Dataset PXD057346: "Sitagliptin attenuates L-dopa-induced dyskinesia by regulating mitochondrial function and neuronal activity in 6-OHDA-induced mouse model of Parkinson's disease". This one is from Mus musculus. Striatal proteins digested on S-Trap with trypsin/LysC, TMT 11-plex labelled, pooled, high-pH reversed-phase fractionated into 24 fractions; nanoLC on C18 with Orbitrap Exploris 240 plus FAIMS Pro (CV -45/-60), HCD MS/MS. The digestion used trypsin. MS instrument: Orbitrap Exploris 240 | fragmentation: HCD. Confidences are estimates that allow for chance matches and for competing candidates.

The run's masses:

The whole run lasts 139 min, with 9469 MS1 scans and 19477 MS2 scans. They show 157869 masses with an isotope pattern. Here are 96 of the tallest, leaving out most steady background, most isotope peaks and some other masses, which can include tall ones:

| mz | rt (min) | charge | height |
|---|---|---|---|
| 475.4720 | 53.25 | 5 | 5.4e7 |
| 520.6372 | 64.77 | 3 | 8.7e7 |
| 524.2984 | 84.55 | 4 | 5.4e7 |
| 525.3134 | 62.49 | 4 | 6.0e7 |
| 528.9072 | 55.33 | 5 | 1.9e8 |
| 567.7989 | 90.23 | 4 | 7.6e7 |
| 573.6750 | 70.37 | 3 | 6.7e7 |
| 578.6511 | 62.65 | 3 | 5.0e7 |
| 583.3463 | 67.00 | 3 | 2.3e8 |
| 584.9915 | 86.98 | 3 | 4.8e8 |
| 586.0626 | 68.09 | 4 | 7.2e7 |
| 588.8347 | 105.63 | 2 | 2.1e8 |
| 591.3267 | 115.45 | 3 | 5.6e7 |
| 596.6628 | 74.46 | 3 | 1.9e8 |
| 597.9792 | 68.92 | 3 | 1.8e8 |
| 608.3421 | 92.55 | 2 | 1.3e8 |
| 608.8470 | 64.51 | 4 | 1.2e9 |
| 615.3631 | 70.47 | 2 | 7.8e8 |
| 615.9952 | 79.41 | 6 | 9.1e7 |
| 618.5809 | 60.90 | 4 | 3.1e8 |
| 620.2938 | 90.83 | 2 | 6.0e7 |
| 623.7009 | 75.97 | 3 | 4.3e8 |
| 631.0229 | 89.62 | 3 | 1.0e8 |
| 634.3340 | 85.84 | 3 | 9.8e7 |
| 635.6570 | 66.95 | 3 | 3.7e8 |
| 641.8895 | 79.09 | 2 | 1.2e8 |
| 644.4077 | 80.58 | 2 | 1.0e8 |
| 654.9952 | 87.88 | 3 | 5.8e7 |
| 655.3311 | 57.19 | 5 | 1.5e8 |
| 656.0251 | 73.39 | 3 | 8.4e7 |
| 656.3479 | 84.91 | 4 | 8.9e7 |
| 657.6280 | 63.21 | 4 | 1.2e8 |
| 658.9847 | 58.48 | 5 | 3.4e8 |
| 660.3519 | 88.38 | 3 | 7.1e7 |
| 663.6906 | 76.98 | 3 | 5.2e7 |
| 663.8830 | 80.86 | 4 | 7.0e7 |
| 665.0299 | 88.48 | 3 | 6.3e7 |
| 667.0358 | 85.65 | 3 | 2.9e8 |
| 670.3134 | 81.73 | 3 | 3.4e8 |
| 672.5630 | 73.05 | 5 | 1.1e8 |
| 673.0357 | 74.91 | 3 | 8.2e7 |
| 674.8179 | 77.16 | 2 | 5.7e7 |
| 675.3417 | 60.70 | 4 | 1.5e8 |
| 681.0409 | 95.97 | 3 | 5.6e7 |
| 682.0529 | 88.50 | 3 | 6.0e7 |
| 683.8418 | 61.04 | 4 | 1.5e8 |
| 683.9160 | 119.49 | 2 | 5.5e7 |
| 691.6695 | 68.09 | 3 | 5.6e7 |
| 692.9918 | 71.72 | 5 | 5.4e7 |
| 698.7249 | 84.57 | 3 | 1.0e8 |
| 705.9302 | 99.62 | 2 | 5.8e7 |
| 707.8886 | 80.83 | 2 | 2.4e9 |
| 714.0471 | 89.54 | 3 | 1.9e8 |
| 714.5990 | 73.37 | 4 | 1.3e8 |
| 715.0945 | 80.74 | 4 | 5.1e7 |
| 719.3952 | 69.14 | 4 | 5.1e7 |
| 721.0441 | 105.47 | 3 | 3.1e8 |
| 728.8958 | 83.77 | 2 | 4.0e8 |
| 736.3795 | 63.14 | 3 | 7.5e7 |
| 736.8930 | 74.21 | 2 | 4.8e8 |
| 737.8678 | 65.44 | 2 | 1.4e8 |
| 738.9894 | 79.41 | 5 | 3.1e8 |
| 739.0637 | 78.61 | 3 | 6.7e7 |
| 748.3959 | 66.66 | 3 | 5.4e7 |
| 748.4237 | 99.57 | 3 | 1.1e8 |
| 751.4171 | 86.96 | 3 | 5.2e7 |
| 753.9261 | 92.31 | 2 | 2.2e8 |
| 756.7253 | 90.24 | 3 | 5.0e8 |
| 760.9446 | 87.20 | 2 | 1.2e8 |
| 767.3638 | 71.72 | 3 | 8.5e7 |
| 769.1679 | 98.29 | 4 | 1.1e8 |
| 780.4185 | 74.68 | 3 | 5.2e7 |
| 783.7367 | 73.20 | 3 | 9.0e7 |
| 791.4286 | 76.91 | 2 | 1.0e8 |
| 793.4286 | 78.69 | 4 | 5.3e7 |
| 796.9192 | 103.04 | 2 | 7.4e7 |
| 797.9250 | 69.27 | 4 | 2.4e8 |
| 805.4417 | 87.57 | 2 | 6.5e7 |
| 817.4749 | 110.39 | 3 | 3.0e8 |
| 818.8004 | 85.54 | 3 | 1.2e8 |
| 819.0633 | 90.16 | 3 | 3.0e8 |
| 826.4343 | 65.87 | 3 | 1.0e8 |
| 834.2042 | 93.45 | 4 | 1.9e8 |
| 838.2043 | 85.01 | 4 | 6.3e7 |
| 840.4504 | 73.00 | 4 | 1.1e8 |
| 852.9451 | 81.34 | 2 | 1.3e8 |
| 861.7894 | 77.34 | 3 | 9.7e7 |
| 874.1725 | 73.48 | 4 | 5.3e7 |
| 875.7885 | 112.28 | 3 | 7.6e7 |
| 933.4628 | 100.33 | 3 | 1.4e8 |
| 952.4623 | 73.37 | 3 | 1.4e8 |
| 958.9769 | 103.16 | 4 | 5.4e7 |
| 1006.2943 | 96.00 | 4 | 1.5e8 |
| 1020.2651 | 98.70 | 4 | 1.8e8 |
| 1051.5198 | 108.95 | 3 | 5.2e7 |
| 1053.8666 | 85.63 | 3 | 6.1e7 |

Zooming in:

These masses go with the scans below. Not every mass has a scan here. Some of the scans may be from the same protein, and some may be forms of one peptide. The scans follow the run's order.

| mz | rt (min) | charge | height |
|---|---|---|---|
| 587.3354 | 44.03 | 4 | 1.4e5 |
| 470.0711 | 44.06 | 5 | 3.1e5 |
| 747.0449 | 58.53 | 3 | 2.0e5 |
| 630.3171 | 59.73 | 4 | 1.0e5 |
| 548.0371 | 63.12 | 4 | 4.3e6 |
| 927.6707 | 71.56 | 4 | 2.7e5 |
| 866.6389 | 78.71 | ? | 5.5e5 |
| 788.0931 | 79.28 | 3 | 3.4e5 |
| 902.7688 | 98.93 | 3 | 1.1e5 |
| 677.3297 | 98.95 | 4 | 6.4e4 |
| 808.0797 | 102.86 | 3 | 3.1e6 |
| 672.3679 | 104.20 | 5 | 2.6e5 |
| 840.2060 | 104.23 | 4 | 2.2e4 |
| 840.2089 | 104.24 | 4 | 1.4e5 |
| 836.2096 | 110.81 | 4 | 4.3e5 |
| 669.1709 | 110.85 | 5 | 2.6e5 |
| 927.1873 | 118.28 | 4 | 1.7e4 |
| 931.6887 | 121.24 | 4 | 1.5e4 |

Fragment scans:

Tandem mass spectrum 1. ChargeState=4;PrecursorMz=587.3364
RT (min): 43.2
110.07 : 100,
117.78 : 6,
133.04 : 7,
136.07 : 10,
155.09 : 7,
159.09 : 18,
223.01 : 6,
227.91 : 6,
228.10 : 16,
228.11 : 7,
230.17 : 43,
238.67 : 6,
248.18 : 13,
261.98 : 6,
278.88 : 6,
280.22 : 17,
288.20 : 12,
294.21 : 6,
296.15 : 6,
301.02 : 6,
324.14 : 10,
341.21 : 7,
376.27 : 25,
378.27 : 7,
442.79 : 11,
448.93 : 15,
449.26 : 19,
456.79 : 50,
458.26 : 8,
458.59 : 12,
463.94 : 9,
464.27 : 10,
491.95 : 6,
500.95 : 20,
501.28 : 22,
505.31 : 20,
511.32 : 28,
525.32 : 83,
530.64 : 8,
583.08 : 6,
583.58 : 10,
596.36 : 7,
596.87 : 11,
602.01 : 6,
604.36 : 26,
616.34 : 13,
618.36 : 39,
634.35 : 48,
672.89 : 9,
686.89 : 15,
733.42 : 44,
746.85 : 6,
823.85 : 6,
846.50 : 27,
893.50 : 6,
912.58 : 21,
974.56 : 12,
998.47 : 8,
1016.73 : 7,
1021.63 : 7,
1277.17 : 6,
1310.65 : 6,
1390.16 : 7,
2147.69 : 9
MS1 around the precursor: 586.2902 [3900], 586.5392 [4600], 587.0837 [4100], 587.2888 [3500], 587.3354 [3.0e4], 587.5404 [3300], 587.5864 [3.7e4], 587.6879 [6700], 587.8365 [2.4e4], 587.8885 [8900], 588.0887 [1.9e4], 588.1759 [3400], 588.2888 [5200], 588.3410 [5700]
Rank 1: [TMT6plex]-K[TMT6plex]PVEHWHQLVEEK[TMT6plex] (almost certain)
Source protein: Synaptotagmin-3 (Syt3, O35681)
Interpreted peaks: 376.27 = y1, 505.31 = y2, 634.35 = y3, 733.42 = y4, 846.50 = y5, 974.56 = y6, 294.21 = b1++, 912.58 = b4, 456.79 = b4++, 525.32 = b5++, 618.36 = b6++, 686.89 = b7++, 458.26 = b7+++, 500.95 = b8+++, 616.34 = y3-H2O, 583.08 = precursor-NH3++++, 296.15 = internal-HW-CO, 324.14 = internal-HW, 341.21 = internal-QLV, 110.07 = immonium H, 159.09 = immonium W, 230.17 = tag ion, 458.59 = b7+++ M+1, 501.28 = b8+++ M+1

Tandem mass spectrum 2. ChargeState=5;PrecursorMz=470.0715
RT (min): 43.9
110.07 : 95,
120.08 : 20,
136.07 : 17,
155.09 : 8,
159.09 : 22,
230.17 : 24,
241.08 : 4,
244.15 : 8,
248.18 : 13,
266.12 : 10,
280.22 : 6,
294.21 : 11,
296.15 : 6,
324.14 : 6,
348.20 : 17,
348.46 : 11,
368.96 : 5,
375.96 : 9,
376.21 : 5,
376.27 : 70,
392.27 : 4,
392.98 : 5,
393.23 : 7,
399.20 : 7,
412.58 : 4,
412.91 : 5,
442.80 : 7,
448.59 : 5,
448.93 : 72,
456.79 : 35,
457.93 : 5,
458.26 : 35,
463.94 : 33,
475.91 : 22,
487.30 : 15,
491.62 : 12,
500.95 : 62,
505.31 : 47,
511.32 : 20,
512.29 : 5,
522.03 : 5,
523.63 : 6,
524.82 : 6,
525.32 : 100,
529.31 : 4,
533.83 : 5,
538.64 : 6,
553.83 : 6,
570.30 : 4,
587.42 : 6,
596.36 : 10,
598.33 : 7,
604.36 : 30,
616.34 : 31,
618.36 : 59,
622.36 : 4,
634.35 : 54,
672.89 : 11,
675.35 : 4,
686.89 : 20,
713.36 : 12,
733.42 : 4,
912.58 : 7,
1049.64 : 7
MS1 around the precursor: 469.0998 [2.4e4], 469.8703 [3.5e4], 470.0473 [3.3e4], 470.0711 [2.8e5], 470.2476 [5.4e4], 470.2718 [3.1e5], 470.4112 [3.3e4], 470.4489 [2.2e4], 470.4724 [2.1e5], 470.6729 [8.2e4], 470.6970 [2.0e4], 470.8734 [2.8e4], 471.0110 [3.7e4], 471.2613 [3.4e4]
The same neutral mass as scan 1, in a different charge state. Shared peaks include that scan's b6++, b7++, b7+++, b8+++, y1, y2, y3 and y4.
Rank 1: [TMT6plex]-K[TMT6plex]PVEHWHQLVEEK[TMT6plex] (almost certain)
Source protein: Synaptotagmin-3 (Syt3, O35681)
Interpreted peaks: 376.27 = y1, 505.31 = y2, 634.35 = y3, 733.42 = y4, 587.42 = b1, 294.21 = b1++, 392.27 = b3++, 912.58 = b4, 456.79 = b4++, 1049.64 = b5, 525.32 = b5++, 618.36 = b6++, 412.58 = b6+++, 686.89 = b7++, 458.26 = b7+++, 500.95 = b8+++, 538.64 = b9+++, 487.30 = y2-H2O, 244.15 = y2-H2O++, 616.34 = y3-H2O, 266.12 = internal-HQ, 296.15 = internal-HW-CO, 324.14 = internal-HW, 110.07 = immonium H, 159.09 = immonium W, 230.17 = tag ion, 412.91 = b6+++ M+1

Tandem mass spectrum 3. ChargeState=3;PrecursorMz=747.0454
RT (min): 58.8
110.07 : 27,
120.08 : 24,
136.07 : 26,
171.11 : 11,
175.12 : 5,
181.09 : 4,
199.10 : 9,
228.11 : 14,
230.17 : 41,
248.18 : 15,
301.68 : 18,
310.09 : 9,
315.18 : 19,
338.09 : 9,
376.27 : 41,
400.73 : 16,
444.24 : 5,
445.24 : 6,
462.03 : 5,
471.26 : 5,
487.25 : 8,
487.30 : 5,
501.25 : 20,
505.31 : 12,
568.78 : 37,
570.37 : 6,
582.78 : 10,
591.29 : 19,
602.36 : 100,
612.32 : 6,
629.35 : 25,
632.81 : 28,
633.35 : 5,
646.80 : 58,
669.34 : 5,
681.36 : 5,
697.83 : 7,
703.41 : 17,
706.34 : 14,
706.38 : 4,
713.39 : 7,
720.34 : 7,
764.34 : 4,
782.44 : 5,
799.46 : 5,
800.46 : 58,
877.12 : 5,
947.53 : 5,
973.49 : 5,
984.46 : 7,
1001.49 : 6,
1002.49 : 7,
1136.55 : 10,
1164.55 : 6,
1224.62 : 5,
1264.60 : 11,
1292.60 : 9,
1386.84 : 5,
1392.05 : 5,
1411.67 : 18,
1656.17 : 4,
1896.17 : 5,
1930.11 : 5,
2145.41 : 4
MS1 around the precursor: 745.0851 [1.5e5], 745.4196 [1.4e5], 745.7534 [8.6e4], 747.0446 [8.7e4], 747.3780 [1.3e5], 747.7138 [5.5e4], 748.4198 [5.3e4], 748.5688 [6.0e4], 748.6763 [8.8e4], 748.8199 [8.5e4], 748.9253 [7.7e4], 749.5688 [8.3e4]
Rank 1: [TMT6plex]-ARGDGPW[Dioxidation]YQFPTPEK[TMT6plex] (highly likely)
Source protein: NADH dehydrogenase [ubiquinone] 1 beta subcomplex subunit 5, mitochondrial (Ndufb5, Q9CQH3)
Interpreted peaks: 376.27 = y1, 505.31 = y2, 602.36 = y3, 301.68 = y3++, 703.41 = y4, 800.46 = y5, 947.53 = y6, 629.35 = b4, 315.18 = b4++, 1001.49 = b7, 501.25 = b7++, 1164.55 = b8, 582.78 = b8++, 1292.60 = b9, 646.80 = b9++, 720.34 = b10++, 487.30 = y2-H2O, 782.44 = y5-H2O, 612.32 = b4-NH3, 669.34 = b5-NH3, 984.46 = b7-NH3, 973.49 = a7, 1136.55 = a8, 1264.60 = a9, 171.11 = internal-PT-CO, 181.09 = internal-PT-H2O, 199.10 = internal-PT, 120.08 = immonium F, 136.07 = immonium Y, 230.17 = tag ion, 1002.49 = b7 M+1

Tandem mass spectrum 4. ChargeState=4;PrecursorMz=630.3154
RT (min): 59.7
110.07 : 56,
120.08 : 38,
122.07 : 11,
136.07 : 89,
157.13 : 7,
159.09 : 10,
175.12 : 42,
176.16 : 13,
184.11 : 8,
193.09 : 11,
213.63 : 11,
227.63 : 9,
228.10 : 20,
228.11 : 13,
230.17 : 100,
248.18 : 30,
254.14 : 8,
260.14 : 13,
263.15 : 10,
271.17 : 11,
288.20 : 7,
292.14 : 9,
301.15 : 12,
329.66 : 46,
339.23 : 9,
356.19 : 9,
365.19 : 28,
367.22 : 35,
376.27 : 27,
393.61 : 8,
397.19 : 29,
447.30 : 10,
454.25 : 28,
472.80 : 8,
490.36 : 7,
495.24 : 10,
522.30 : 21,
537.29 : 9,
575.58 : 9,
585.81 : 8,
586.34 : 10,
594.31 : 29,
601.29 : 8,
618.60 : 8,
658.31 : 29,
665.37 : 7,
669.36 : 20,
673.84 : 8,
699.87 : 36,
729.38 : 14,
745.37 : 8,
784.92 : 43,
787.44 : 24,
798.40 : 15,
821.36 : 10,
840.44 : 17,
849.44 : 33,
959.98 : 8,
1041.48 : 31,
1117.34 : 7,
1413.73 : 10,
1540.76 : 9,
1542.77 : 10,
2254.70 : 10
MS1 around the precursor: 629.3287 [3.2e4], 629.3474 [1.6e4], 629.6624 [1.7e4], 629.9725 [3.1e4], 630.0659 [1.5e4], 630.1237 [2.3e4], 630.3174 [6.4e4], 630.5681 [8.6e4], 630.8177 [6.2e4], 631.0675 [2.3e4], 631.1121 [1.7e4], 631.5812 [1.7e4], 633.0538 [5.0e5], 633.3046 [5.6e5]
Rank 1: [TMT6plex]-HSM[Oxidation]GYEGLK[TMT6plex]GGEEFSFLR (almost certain)
Source protein: Neuroserpin (Serpini1, O35684)
Interpreted peaks: 175.12 = y1, 288.20 = y2, 522.30 = y4, 669.36 = y5, 798.40 = y6, 1041.48 = y9, 699.87 = y10++, 784.92 = y12++, 849.44 = y13++, 367.22 = b1, 184.11 = b1++, 454.25 = b2, 227.63 = b2++, 601.29 = b3, 301.15 = b3++, 658.31 = b4, 329.66 = b4++, 821.36 = b5, 271.17 = y2-NH3, 840.44 = y13-H2O++, 537.29 = b3-CH4SO, 292.14 = b3-H2O++, 594.31 = b4-CH4SO, 339.23 = a1, 110.07 = immonium H, 120.08 = immonium F, 136.07 = immonium Y, 230.17 = tag ion

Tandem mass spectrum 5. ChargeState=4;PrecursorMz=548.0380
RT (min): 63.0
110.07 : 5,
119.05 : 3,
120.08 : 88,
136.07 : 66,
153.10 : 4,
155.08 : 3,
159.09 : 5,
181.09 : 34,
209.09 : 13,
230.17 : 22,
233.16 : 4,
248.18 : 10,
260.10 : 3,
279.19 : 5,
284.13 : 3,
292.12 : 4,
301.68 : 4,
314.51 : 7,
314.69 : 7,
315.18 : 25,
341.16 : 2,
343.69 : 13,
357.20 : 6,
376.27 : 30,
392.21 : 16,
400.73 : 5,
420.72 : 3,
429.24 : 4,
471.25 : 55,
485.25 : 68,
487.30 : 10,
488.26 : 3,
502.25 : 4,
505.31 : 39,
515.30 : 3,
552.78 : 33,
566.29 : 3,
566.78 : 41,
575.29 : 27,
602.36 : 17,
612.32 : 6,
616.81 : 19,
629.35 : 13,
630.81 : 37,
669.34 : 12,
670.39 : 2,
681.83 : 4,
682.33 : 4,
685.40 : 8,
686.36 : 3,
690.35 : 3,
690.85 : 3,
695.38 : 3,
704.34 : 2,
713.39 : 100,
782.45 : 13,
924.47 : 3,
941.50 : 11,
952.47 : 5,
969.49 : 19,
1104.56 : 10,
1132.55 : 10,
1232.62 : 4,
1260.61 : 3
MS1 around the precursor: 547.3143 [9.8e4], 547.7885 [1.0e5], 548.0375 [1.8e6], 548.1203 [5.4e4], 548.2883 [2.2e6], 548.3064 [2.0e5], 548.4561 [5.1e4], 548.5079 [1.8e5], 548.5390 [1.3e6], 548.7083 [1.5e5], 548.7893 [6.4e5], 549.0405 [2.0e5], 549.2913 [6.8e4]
Compared with scan 3, the neutral mass is about 49.99 Da lighter. Recurring here: that scan's b4, b4++, y1, y2, y3 and y3++.
Rank 1: [TMT6plex]-ARGDGPWYQFPT[Dehydrated]PEK[TMT6plex] (highly likely)
Source protein: NADH dehydrogenase [ubiquinone] 1 beta subcomplex subunit 5, mitochondrial (Ndufb5, Q9CQH3)
Interpreted peaks: 376.27 = y1, 505.31 = y2, 602.36 = y3, 301.68 = y3++, 685.40 = y4, 782.45 = y5, 629.35 = b4, 315.18 = b4++, 343.69 = b5++, 392.21 = b6++, 969.49 = b7, 485.25 = b7++, 1132.55 = b8, 566.78 = b8++, 1260.61 = b9, 630.81 = b9++, 704.34 = b10++, 487.30 = y2-H2O, 612.32 = b4-NH3, 669.34 = b5-NH3, 952.47 = b7-NH3, 941.50 = a7, 1104.56 = a8, 1232.62 = a9, 153.10 = internal-PT[Dehydrated]-CO, 155.08 = internal-GP, 181.09 = internal-PT[Dehydrated], 284.13 = internal-PW, 292.12 = internal-YQ, 341.16 = internal-GPW, 120.08 = immonium F, 136.07 = immonium Y, 159.09 = immonium W, 230.17 = tag ion

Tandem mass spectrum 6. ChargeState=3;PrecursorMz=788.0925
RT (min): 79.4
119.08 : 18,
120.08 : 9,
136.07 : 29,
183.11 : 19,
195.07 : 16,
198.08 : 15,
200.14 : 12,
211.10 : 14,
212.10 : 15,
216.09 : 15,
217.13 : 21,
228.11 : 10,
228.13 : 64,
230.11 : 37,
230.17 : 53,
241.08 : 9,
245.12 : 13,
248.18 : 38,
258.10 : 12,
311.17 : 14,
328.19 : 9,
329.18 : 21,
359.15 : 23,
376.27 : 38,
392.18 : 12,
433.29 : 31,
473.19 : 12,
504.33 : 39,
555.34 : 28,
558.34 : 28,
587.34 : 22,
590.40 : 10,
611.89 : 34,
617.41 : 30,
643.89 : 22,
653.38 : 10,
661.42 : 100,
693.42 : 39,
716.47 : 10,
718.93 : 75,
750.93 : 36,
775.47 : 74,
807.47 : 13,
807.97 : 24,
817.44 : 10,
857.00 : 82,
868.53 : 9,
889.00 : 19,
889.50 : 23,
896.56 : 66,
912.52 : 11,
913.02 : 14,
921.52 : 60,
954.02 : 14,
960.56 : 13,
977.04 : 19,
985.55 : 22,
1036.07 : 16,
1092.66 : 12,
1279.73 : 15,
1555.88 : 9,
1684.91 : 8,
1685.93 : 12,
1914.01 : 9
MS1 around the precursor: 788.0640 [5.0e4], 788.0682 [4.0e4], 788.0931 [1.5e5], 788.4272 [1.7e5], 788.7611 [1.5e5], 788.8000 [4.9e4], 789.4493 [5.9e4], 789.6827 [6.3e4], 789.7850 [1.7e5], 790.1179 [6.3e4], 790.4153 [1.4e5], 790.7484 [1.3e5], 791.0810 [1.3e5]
Rank 1: INTQEYLDVLGRPM[Oxidation]VLAGK[TMT6plex] (almost certain)
Source protein: Voltage-dependent calcium channel subunit alpha-2/delta-2 (Cacna2d2, Q6PHS9)
Interpreted peaks: 376.27 = y1, 433.29 = y2, 504.33 = y3, 617.41 = y4, 716.47 = y5, 960.56 = y7, 587.34 = y9++, 643.89 = y10++, 693.42 = y11++, 750.93 = y12++, 807.47 = y13++, 889.00 = y14++, 228.13 = b2, 329.18 = b3, 896.56 = y7-CH4SO, 555.34 = y9-CH4SO++, 611.89 = y10-CH4SO++, 661.42 = y11-CH4SO++, 718.93 = y12-CH4SO++, 775.47 = y13-CH4SO++, 857.00 = y14-CH4SO++, 211.10 = b2-NH3, 311.17 = b3-H2O, 200.14 = a2, 359.15 = internal-TQE, 392.18 = internal-YLD, 473.19 = internal-NTQE, 136.07 = immonium Y, 230.17 = tag ion, 807.97 = y13++ M+1, 889.50 = y14++ M+1

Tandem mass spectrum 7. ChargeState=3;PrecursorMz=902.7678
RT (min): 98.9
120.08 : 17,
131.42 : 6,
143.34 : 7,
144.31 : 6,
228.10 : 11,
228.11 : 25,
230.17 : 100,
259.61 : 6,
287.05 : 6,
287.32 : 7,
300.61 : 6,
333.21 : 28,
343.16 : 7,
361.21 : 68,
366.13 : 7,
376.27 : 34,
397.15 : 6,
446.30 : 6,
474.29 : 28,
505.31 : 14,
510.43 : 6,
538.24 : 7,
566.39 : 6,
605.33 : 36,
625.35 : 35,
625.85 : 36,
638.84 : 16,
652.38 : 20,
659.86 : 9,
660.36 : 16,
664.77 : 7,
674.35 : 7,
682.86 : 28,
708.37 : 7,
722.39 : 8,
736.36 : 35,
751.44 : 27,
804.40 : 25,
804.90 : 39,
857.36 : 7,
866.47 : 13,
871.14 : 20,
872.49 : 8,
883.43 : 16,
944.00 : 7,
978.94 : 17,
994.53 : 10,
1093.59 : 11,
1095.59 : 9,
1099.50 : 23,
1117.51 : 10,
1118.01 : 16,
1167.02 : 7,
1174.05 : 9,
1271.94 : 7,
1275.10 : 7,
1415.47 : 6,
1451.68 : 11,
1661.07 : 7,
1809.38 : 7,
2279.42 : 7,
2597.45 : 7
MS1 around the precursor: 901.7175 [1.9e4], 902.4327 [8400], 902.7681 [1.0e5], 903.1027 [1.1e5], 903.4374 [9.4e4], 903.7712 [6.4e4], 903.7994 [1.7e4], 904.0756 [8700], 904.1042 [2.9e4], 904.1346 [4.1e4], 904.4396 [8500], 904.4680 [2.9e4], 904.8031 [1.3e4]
Rank 1: [TMT6plex]-MIMMFTDGGEDRVQDVFEK[TMT6plex] (almost certain)
Source protein: Voltage-dependent calcium channel subunit alpha-2/delta-2 (Cacna2d2, Q6PHS9)
Interpreted peaks: 376.27 = y1, 505.31 = y2, 652.38 = y3, 751.44 = y4, 866.47 = y5, 994.53 = y6, 1093.59 = y7, 625.35 = y8++, 682.86 = y9++, 804.40 = y12++, 361.21 = b1, 474.29 = b2, 605.33 = b3, 736.36 = b4, 883.43 = b5, 1099.50 = b7, 674.35 = y9-NH3++, 333.21 = a1, 446.30 = a2, 708.37 = a4, 343.16 = internal-VQD, 120.08 = immonium F, 230.17 = tag ion, 625.85 = y8++ M+1, 804.90 = y12++ M+1

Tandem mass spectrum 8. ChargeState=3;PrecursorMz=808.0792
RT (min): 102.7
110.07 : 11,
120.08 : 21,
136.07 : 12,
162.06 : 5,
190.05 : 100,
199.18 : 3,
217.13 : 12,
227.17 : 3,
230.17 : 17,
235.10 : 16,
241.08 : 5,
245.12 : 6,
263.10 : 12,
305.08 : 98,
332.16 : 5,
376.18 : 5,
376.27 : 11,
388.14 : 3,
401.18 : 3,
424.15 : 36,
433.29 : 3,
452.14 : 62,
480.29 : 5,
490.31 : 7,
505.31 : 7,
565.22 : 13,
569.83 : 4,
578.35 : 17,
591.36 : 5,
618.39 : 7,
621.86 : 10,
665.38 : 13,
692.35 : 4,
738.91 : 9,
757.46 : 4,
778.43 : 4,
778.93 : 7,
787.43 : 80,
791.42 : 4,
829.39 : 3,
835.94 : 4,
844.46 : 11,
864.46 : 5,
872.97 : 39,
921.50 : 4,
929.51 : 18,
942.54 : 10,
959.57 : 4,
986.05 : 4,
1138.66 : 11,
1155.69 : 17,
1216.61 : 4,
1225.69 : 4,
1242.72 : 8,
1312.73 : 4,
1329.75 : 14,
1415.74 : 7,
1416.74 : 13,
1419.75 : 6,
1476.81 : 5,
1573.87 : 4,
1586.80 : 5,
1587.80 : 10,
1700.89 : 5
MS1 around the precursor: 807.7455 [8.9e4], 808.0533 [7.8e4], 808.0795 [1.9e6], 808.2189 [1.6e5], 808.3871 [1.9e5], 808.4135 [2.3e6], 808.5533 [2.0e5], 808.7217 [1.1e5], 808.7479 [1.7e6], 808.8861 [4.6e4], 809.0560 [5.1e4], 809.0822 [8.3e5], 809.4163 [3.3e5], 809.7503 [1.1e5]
Rank 1: [Acetyl]-M[Oxidation]DFLLGNPFSSPVGQRIEK[TMT6plex] (almost certain)
Source protein: Target of Myb1 membrane trafficking protein (Tom1, O88746)
Interpreted peaks: 376.27 = y1, 505.31 = y2, 618.39 = y3, 959.57 = y6, 480.29 = y6++, 1155.69 = y8, 578.35 = y8++, 1242.72 = y9, 621.86 = y9++, 1329.75 = y10, 665.38 = y10++, 1476.81 = y11, 738.91 = y11++, 1573.87 = y12, 787.43 = y12++, 844.46 = y13++, 872.97 = y14++, 929.51 = y15++, 986.05 = y16++, 190.05 = b1, 305.08 = b2, 452.14 = b3, 565.22 = b4, 757.46 = y4-NH3, 942.54 = y6-NH3, 1138.66 = y8-NH3, 569.83 = y8-NH3++, 1225.69 = y9-NH3, 1312.73 = y10-NH3, 778.43 = y12-H2O++, 778.93 = y12-NH3++, 835.94 = y13-NH3++, 864.46 = y14-NH3++, 241.08 = b2-CH4SO, 388.14 = b3-CH4SO, 162.06 = a1, 424.15 = a3, 199.18 = internal-LL-CO, 217.13 = internal-PF-CO, 227.17 = internal-LL, 235.10 = internal-FS, 245.12 = internal-PF, 263.10 = internal-DF, 332.16 = internal-PFS, 376.18 = internal-DFL, 120.08 = immonium F, 230.17 = tag ion

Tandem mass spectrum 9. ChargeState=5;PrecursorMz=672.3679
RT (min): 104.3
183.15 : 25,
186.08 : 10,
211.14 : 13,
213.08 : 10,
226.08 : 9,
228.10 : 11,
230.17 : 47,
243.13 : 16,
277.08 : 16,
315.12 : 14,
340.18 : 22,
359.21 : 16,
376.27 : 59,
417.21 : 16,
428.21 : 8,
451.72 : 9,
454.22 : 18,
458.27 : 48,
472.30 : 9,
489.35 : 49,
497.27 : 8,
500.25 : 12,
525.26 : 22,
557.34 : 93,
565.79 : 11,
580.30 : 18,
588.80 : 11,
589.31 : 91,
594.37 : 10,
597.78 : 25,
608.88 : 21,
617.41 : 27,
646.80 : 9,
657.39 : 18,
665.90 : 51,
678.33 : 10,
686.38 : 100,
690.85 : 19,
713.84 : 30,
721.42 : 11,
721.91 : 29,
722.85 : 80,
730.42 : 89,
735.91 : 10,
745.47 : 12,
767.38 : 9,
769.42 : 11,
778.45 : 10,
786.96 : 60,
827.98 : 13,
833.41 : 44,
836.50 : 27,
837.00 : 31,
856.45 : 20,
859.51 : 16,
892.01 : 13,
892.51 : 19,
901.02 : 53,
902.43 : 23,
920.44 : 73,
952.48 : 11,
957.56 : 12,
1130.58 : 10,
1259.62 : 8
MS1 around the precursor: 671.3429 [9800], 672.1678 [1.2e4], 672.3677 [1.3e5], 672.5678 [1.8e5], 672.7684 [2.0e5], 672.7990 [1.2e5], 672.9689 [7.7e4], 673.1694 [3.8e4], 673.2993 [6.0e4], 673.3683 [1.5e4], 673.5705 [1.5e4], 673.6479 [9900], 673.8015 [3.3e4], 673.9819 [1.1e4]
Rank 1: [TMT6plex]-EVVEM[Oxidation]SPLENAIEVLENK[TMT6plex]NQQLK[TMT6plex] (almost certain)
Source protein: Dedicator of cytokinesis protein 4 (Dock4, P59764)
Interpreted peaks: 376.27 = y1, 489.35 = y2, 617.41 = y3, 745.47 = y4, 859.51 = y5, 608.88 = y6++, 665.90 = y7++, 730.42 = y8++, 786.96 = y9++, 836.50 = y10++, 901.02 = y11++, 957.56 = y12++, 359.21 = b1, 458.27 = b2, 557.34 = b3, 686.38 = b4, 833.41 = b5, 920.44 = b6, 1130.58 = b8, 1259.62 = b9, 657.39 = y7-NH3++, 721.42 = y8-H2O++, 721.91 = y8-NH3++, 778.45 = y9-NH3++, 827.98 = y10-NH3++, 892.01 = y11-H2O++, 892.51 = y11-NH3++, 769.42 = b5-CH4SO, 856.45 = b6-CH4SO, 902.43 = b6-H2O, 183.15 = internal-PL-CO, 186.08 = internal-NA, 211.14 = internal-PL, 243.13 = internal-LE, 277.08 = internal-EM[Oxidation], 315.12 = internal-ENA, 340.18 = internal-PLE, 428.21 = internal-LENA, 454.22 = internal-PLEN, 472.30 = internal-NK[TMT6plex], 525.26 = internal-PLENA, 230.17 = tag ion, 837.00 = y10++ M+1

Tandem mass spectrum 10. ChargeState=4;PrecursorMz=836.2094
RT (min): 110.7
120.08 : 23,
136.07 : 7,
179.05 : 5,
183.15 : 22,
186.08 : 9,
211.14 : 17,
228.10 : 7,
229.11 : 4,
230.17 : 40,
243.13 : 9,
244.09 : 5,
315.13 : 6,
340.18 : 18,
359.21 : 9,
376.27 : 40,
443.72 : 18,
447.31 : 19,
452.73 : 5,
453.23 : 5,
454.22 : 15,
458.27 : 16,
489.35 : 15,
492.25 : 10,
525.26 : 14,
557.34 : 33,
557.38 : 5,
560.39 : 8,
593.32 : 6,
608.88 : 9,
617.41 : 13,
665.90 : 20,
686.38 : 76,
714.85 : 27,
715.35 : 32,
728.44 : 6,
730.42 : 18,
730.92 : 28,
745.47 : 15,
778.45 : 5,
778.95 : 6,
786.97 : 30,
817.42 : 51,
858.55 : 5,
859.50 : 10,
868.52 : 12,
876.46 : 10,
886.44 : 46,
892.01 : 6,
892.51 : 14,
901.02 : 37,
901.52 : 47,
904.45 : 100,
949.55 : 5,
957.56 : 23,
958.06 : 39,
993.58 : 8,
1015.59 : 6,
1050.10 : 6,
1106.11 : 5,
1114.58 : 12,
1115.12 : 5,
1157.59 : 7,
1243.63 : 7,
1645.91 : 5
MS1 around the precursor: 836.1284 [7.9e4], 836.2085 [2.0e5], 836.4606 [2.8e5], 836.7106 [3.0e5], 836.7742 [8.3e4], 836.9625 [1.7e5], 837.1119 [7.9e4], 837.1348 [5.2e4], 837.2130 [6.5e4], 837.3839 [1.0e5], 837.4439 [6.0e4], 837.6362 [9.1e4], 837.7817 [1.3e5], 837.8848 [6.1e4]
Against scan 9, the neutral mass is about 15.99 Da lighter. The peaks in common include that scan's y4, y5, y6++, y7++, y8++, y9++, y11++ and y12++. Shifted by that mass: scan 9's b5 to 817.42, b6 to 904.45, b8 to 1114.58, b9 to 1243.63.
Rank 1: [TMT6plex]-EVVEMSPLENAIEVLENK[TMT6plex]NQQLK[TMT6plex] (almost certain)
Source protein: Dedicator of cytokinesis protein 4 (Dock4, P59764)
Interpreted peaks: 376.27 = y1, 489.35 = y2, 617.41 = y3, 745.47 = y4, 859.50 = y5, 608.88 = y6++, 665.90 = y7++, 730.42 = y8++, 786.97 = y9++, 901.02 = y11++, 957.56 = y12++, 1050.10 = y14++, 359.21 = b1, 458.27 = b2, 557.34 = b3, 686.38 = b4, 817.42 = b5, 904.45 = b6, 1114.58 = b8, 1243.63 = b9, 728.44 = y4-NH3, 778.45 = y9-NH3++, 892.01 = y11-H2O++, 892.51 = y11-NH3++, 1106.11 = y15-NH3++, 886.44 = b6-H2O, 876.46 = a6, 183.15 = internal-PL-CO, 186.08 = internal-NA, 211.14 = internal-PL, 229.11 = internal-VE, 243.13 = internal-LE, 244.09 = internal-EN, 315.13 = internal-ENA, 340.18 = internal-PLE, 454.22 = internal-PLEN, 525.26 = internal-PLENA, 230.17 = tag ion, 730.92 = y8++ M+1, 778.95 = y9-NH3++ M+1, 901.52 = y11++ M+1, 958.06 = y12++ M+1

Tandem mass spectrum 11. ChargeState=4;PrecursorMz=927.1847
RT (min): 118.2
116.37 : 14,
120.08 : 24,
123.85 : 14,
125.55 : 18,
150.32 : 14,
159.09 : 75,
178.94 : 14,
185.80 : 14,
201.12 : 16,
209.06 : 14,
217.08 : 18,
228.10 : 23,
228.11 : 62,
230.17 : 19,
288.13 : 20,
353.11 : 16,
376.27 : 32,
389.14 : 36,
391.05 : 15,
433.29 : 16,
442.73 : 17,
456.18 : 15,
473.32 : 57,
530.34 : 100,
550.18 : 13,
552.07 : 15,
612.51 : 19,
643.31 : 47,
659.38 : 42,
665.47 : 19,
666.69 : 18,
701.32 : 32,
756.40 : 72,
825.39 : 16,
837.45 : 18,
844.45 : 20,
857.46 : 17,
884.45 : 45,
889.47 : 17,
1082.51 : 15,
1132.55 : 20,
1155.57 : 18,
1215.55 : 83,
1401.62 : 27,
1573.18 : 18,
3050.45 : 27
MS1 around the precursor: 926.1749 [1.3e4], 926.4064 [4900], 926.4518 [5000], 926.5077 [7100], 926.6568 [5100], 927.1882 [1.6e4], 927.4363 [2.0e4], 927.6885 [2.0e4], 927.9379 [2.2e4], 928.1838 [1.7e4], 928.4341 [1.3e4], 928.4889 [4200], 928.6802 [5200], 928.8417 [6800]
Rank 1: [TMT6plex]-ATDGS[Dehydrated]LQSEDWALNMEIC[Carbamidomethyl]DIINETEEGPK[TMT6plex] (less likely); [TMT6plex]-AT[Dehydrated]DGSLQSEDWALNMEIC[Carbamidomethyl]DIINETEEGPK[TMT6plex] (less likely); [TMT6plex]-ATD[Dehydrated]GSLQSEDWALNMEIC[Carbamidomethyl]DIINETEEGPK[TMT6plex] (less likely)
Source protein: Target of Myb1 membrane trafficking protein (Tom1, O88746), if the peptide is right
Interpreted peaks for the first candidate: 376.27 = y1, 473.32 = y2, 530.34 = y3, 659.38 = y4, 889.47 = y6, 1132.55 = y8, 643.31 = b5, 756.40 = b6, 884.45 = b7, 1215.55 = b10, 1401.62 = b11, 1082.51 = b9-H2O, 217.08 = internal-TD, 389.14 = internal-IC[Carbamidomethyl]D, 159.09 = immonium W, 230.17 = tag ion

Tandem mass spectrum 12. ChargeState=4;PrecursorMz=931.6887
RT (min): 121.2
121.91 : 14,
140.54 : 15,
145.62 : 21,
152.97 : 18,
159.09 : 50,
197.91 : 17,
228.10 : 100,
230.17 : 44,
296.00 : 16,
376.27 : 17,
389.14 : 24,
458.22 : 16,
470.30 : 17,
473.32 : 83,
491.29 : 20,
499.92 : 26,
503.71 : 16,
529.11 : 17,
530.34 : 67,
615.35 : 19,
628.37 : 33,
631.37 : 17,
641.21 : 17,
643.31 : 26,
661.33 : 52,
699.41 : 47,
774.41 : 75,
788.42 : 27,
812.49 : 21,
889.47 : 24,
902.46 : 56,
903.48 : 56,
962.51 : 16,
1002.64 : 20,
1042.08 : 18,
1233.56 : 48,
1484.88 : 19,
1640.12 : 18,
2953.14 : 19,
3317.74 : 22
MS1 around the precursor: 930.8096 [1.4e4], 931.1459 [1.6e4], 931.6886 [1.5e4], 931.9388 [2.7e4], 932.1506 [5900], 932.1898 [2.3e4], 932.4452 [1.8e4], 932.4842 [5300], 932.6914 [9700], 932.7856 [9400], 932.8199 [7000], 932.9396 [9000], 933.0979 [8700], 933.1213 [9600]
Rank 1: [TMT6plex]-ATDGSLQSEDWALNMEIC[Carbamidomethyl]DIINETEEGPK[TMT6plex] (highly likely)
Source protein: Target of Myb1 membrane trafficking protein (Tom1, O88746)
Interpreted peaks: 376.27 = y1, 473.32 = y2, 530.34 = y3, 788.42 = y5, 889.47 = y6, 661.33 = b5, 774.41 = b6, 902.46 = b7, 1233.56 = b10, 643.31 = b5-H2O, 389.14 = internal-IC[Carbamidomethyl]D, 458.22 = internal-LQSE, 159.09 = immonium W, 230.17 = tag ion

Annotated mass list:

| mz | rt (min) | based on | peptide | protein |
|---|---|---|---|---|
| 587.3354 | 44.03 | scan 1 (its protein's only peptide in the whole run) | [TMT6plex]-K[TMT6plex]PVEHWHQLVEEK[TMT6plex] | Syt3 (rests on one peptide) |
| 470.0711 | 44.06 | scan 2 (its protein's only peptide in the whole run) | [TMT6plex]-K[TMT6plex]PVEHWHQLVEEK[TMT6plex] | Syt3 (rests on one peptide) |
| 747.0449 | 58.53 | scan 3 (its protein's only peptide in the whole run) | [TMT6plex]-ARGDGPW[Dioxidation]YQFPTPEK[TMT6plex] | Ndufb5 (rests on one peptide) |
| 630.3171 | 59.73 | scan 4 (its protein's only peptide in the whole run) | [TMT6plex]-HSM[Oxidation]GYEGLK[TMT6plex]GGEEFSFLR | Serpini1 (rests on one peptide) |
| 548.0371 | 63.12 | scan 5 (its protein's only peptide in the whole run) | [TMT6plex]-ARGDGPWYQFPT[Dehydrated]PEK[TMT6plex] | Ndufb5 (rests on one peptide) |
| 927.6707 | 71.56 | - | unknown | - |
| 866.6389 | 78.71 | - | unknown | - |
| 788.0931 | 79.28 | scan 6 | INTQEYLDVLGRPM[Oxidation]VLAGK[TMT6plex] | Cacna2d2 |
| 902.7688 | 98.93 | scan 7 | [TMT6plex]-MIMMFTDGGEDRVQDVFEK[TMT6plex] | Cacna2d2 |
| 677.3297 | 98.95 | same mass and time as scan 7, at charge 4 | [TMT6plex]-MIMMFTDGGEDRVQDVFEK[TMT6plex] | Cacna2d2 |
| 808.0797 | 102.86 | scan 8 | [Acetyl]-M[Oxidation]DFLLGNPFSSPVGQRIEK[TMT6plex] | Tom1 |
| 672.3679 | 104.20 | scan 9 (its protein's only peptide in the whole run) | [TMT6plex]-EVVEM[Oxidation]SPLENAIEVLENK[TMT6plex]NQQLK[TMT6plex] | Dock4 (rests on one peptide) |
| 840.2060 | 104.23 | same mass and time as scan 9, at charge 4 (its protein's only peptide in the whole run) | [TMT6plex]-EVVEM[Oxidation]SPLENAIEVLENK[TMT6plex]NQQLK[TMT6plex] | Dock4 (rests on one peptide) |
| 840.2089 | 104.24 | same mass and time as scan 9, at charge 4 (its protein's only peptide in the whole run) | [TMT6plex]-EVVEM[Oxidation]SPLENAIEVLENK[TMT6plex]NQQLK[TMT6plex] | Dock4 (rests on one peptide) |
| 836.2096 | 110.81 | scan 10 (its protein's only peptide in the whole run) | [TMT6plex]-EVVEMSPLENAIEVLENK[TMT6plex]NQQLK[TMT6plex] | Dock4 (rests on one peptide) |
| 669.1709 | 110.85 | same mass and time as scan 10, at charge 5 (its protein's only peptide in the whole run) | [TMT6plex]-EVVEMSPLENAIEVLENK[TMT6plex]NQQLK[TMT6plex] | Dock4 (rests on one peptide) |
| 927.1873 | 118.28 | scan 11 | [TMT6plex]-ATDGS[Dehydrated]LQSEDWALNMEIC[Carbamidomethyl]DIINETEEGPK[TMT6plex] (only a guess) | Tom1, if the peptide is right |
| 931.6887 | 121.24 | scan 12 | [TMT6plex]-ATDGSLQSEDWALNMEIC[Carbamidomethyl]DIINETEEGPK[TMT6plex] | Tom1 |

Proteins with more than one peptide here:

- Scans 6 and 7: 2 peptides of Voltage-dependent calcium channel subunit alpha-2/delta-2 (Cacna2d2, Q6PHS9). These scans cover residues 398-416 and 463-481 of its 1154 residues.
- Scans 8 and 12: 2 peptides of Target of Myb1 membrane trafficking protein (Tom1, O88746). These scans cover residues 1-48 of its 492 residues. Scan 11 may belong here too.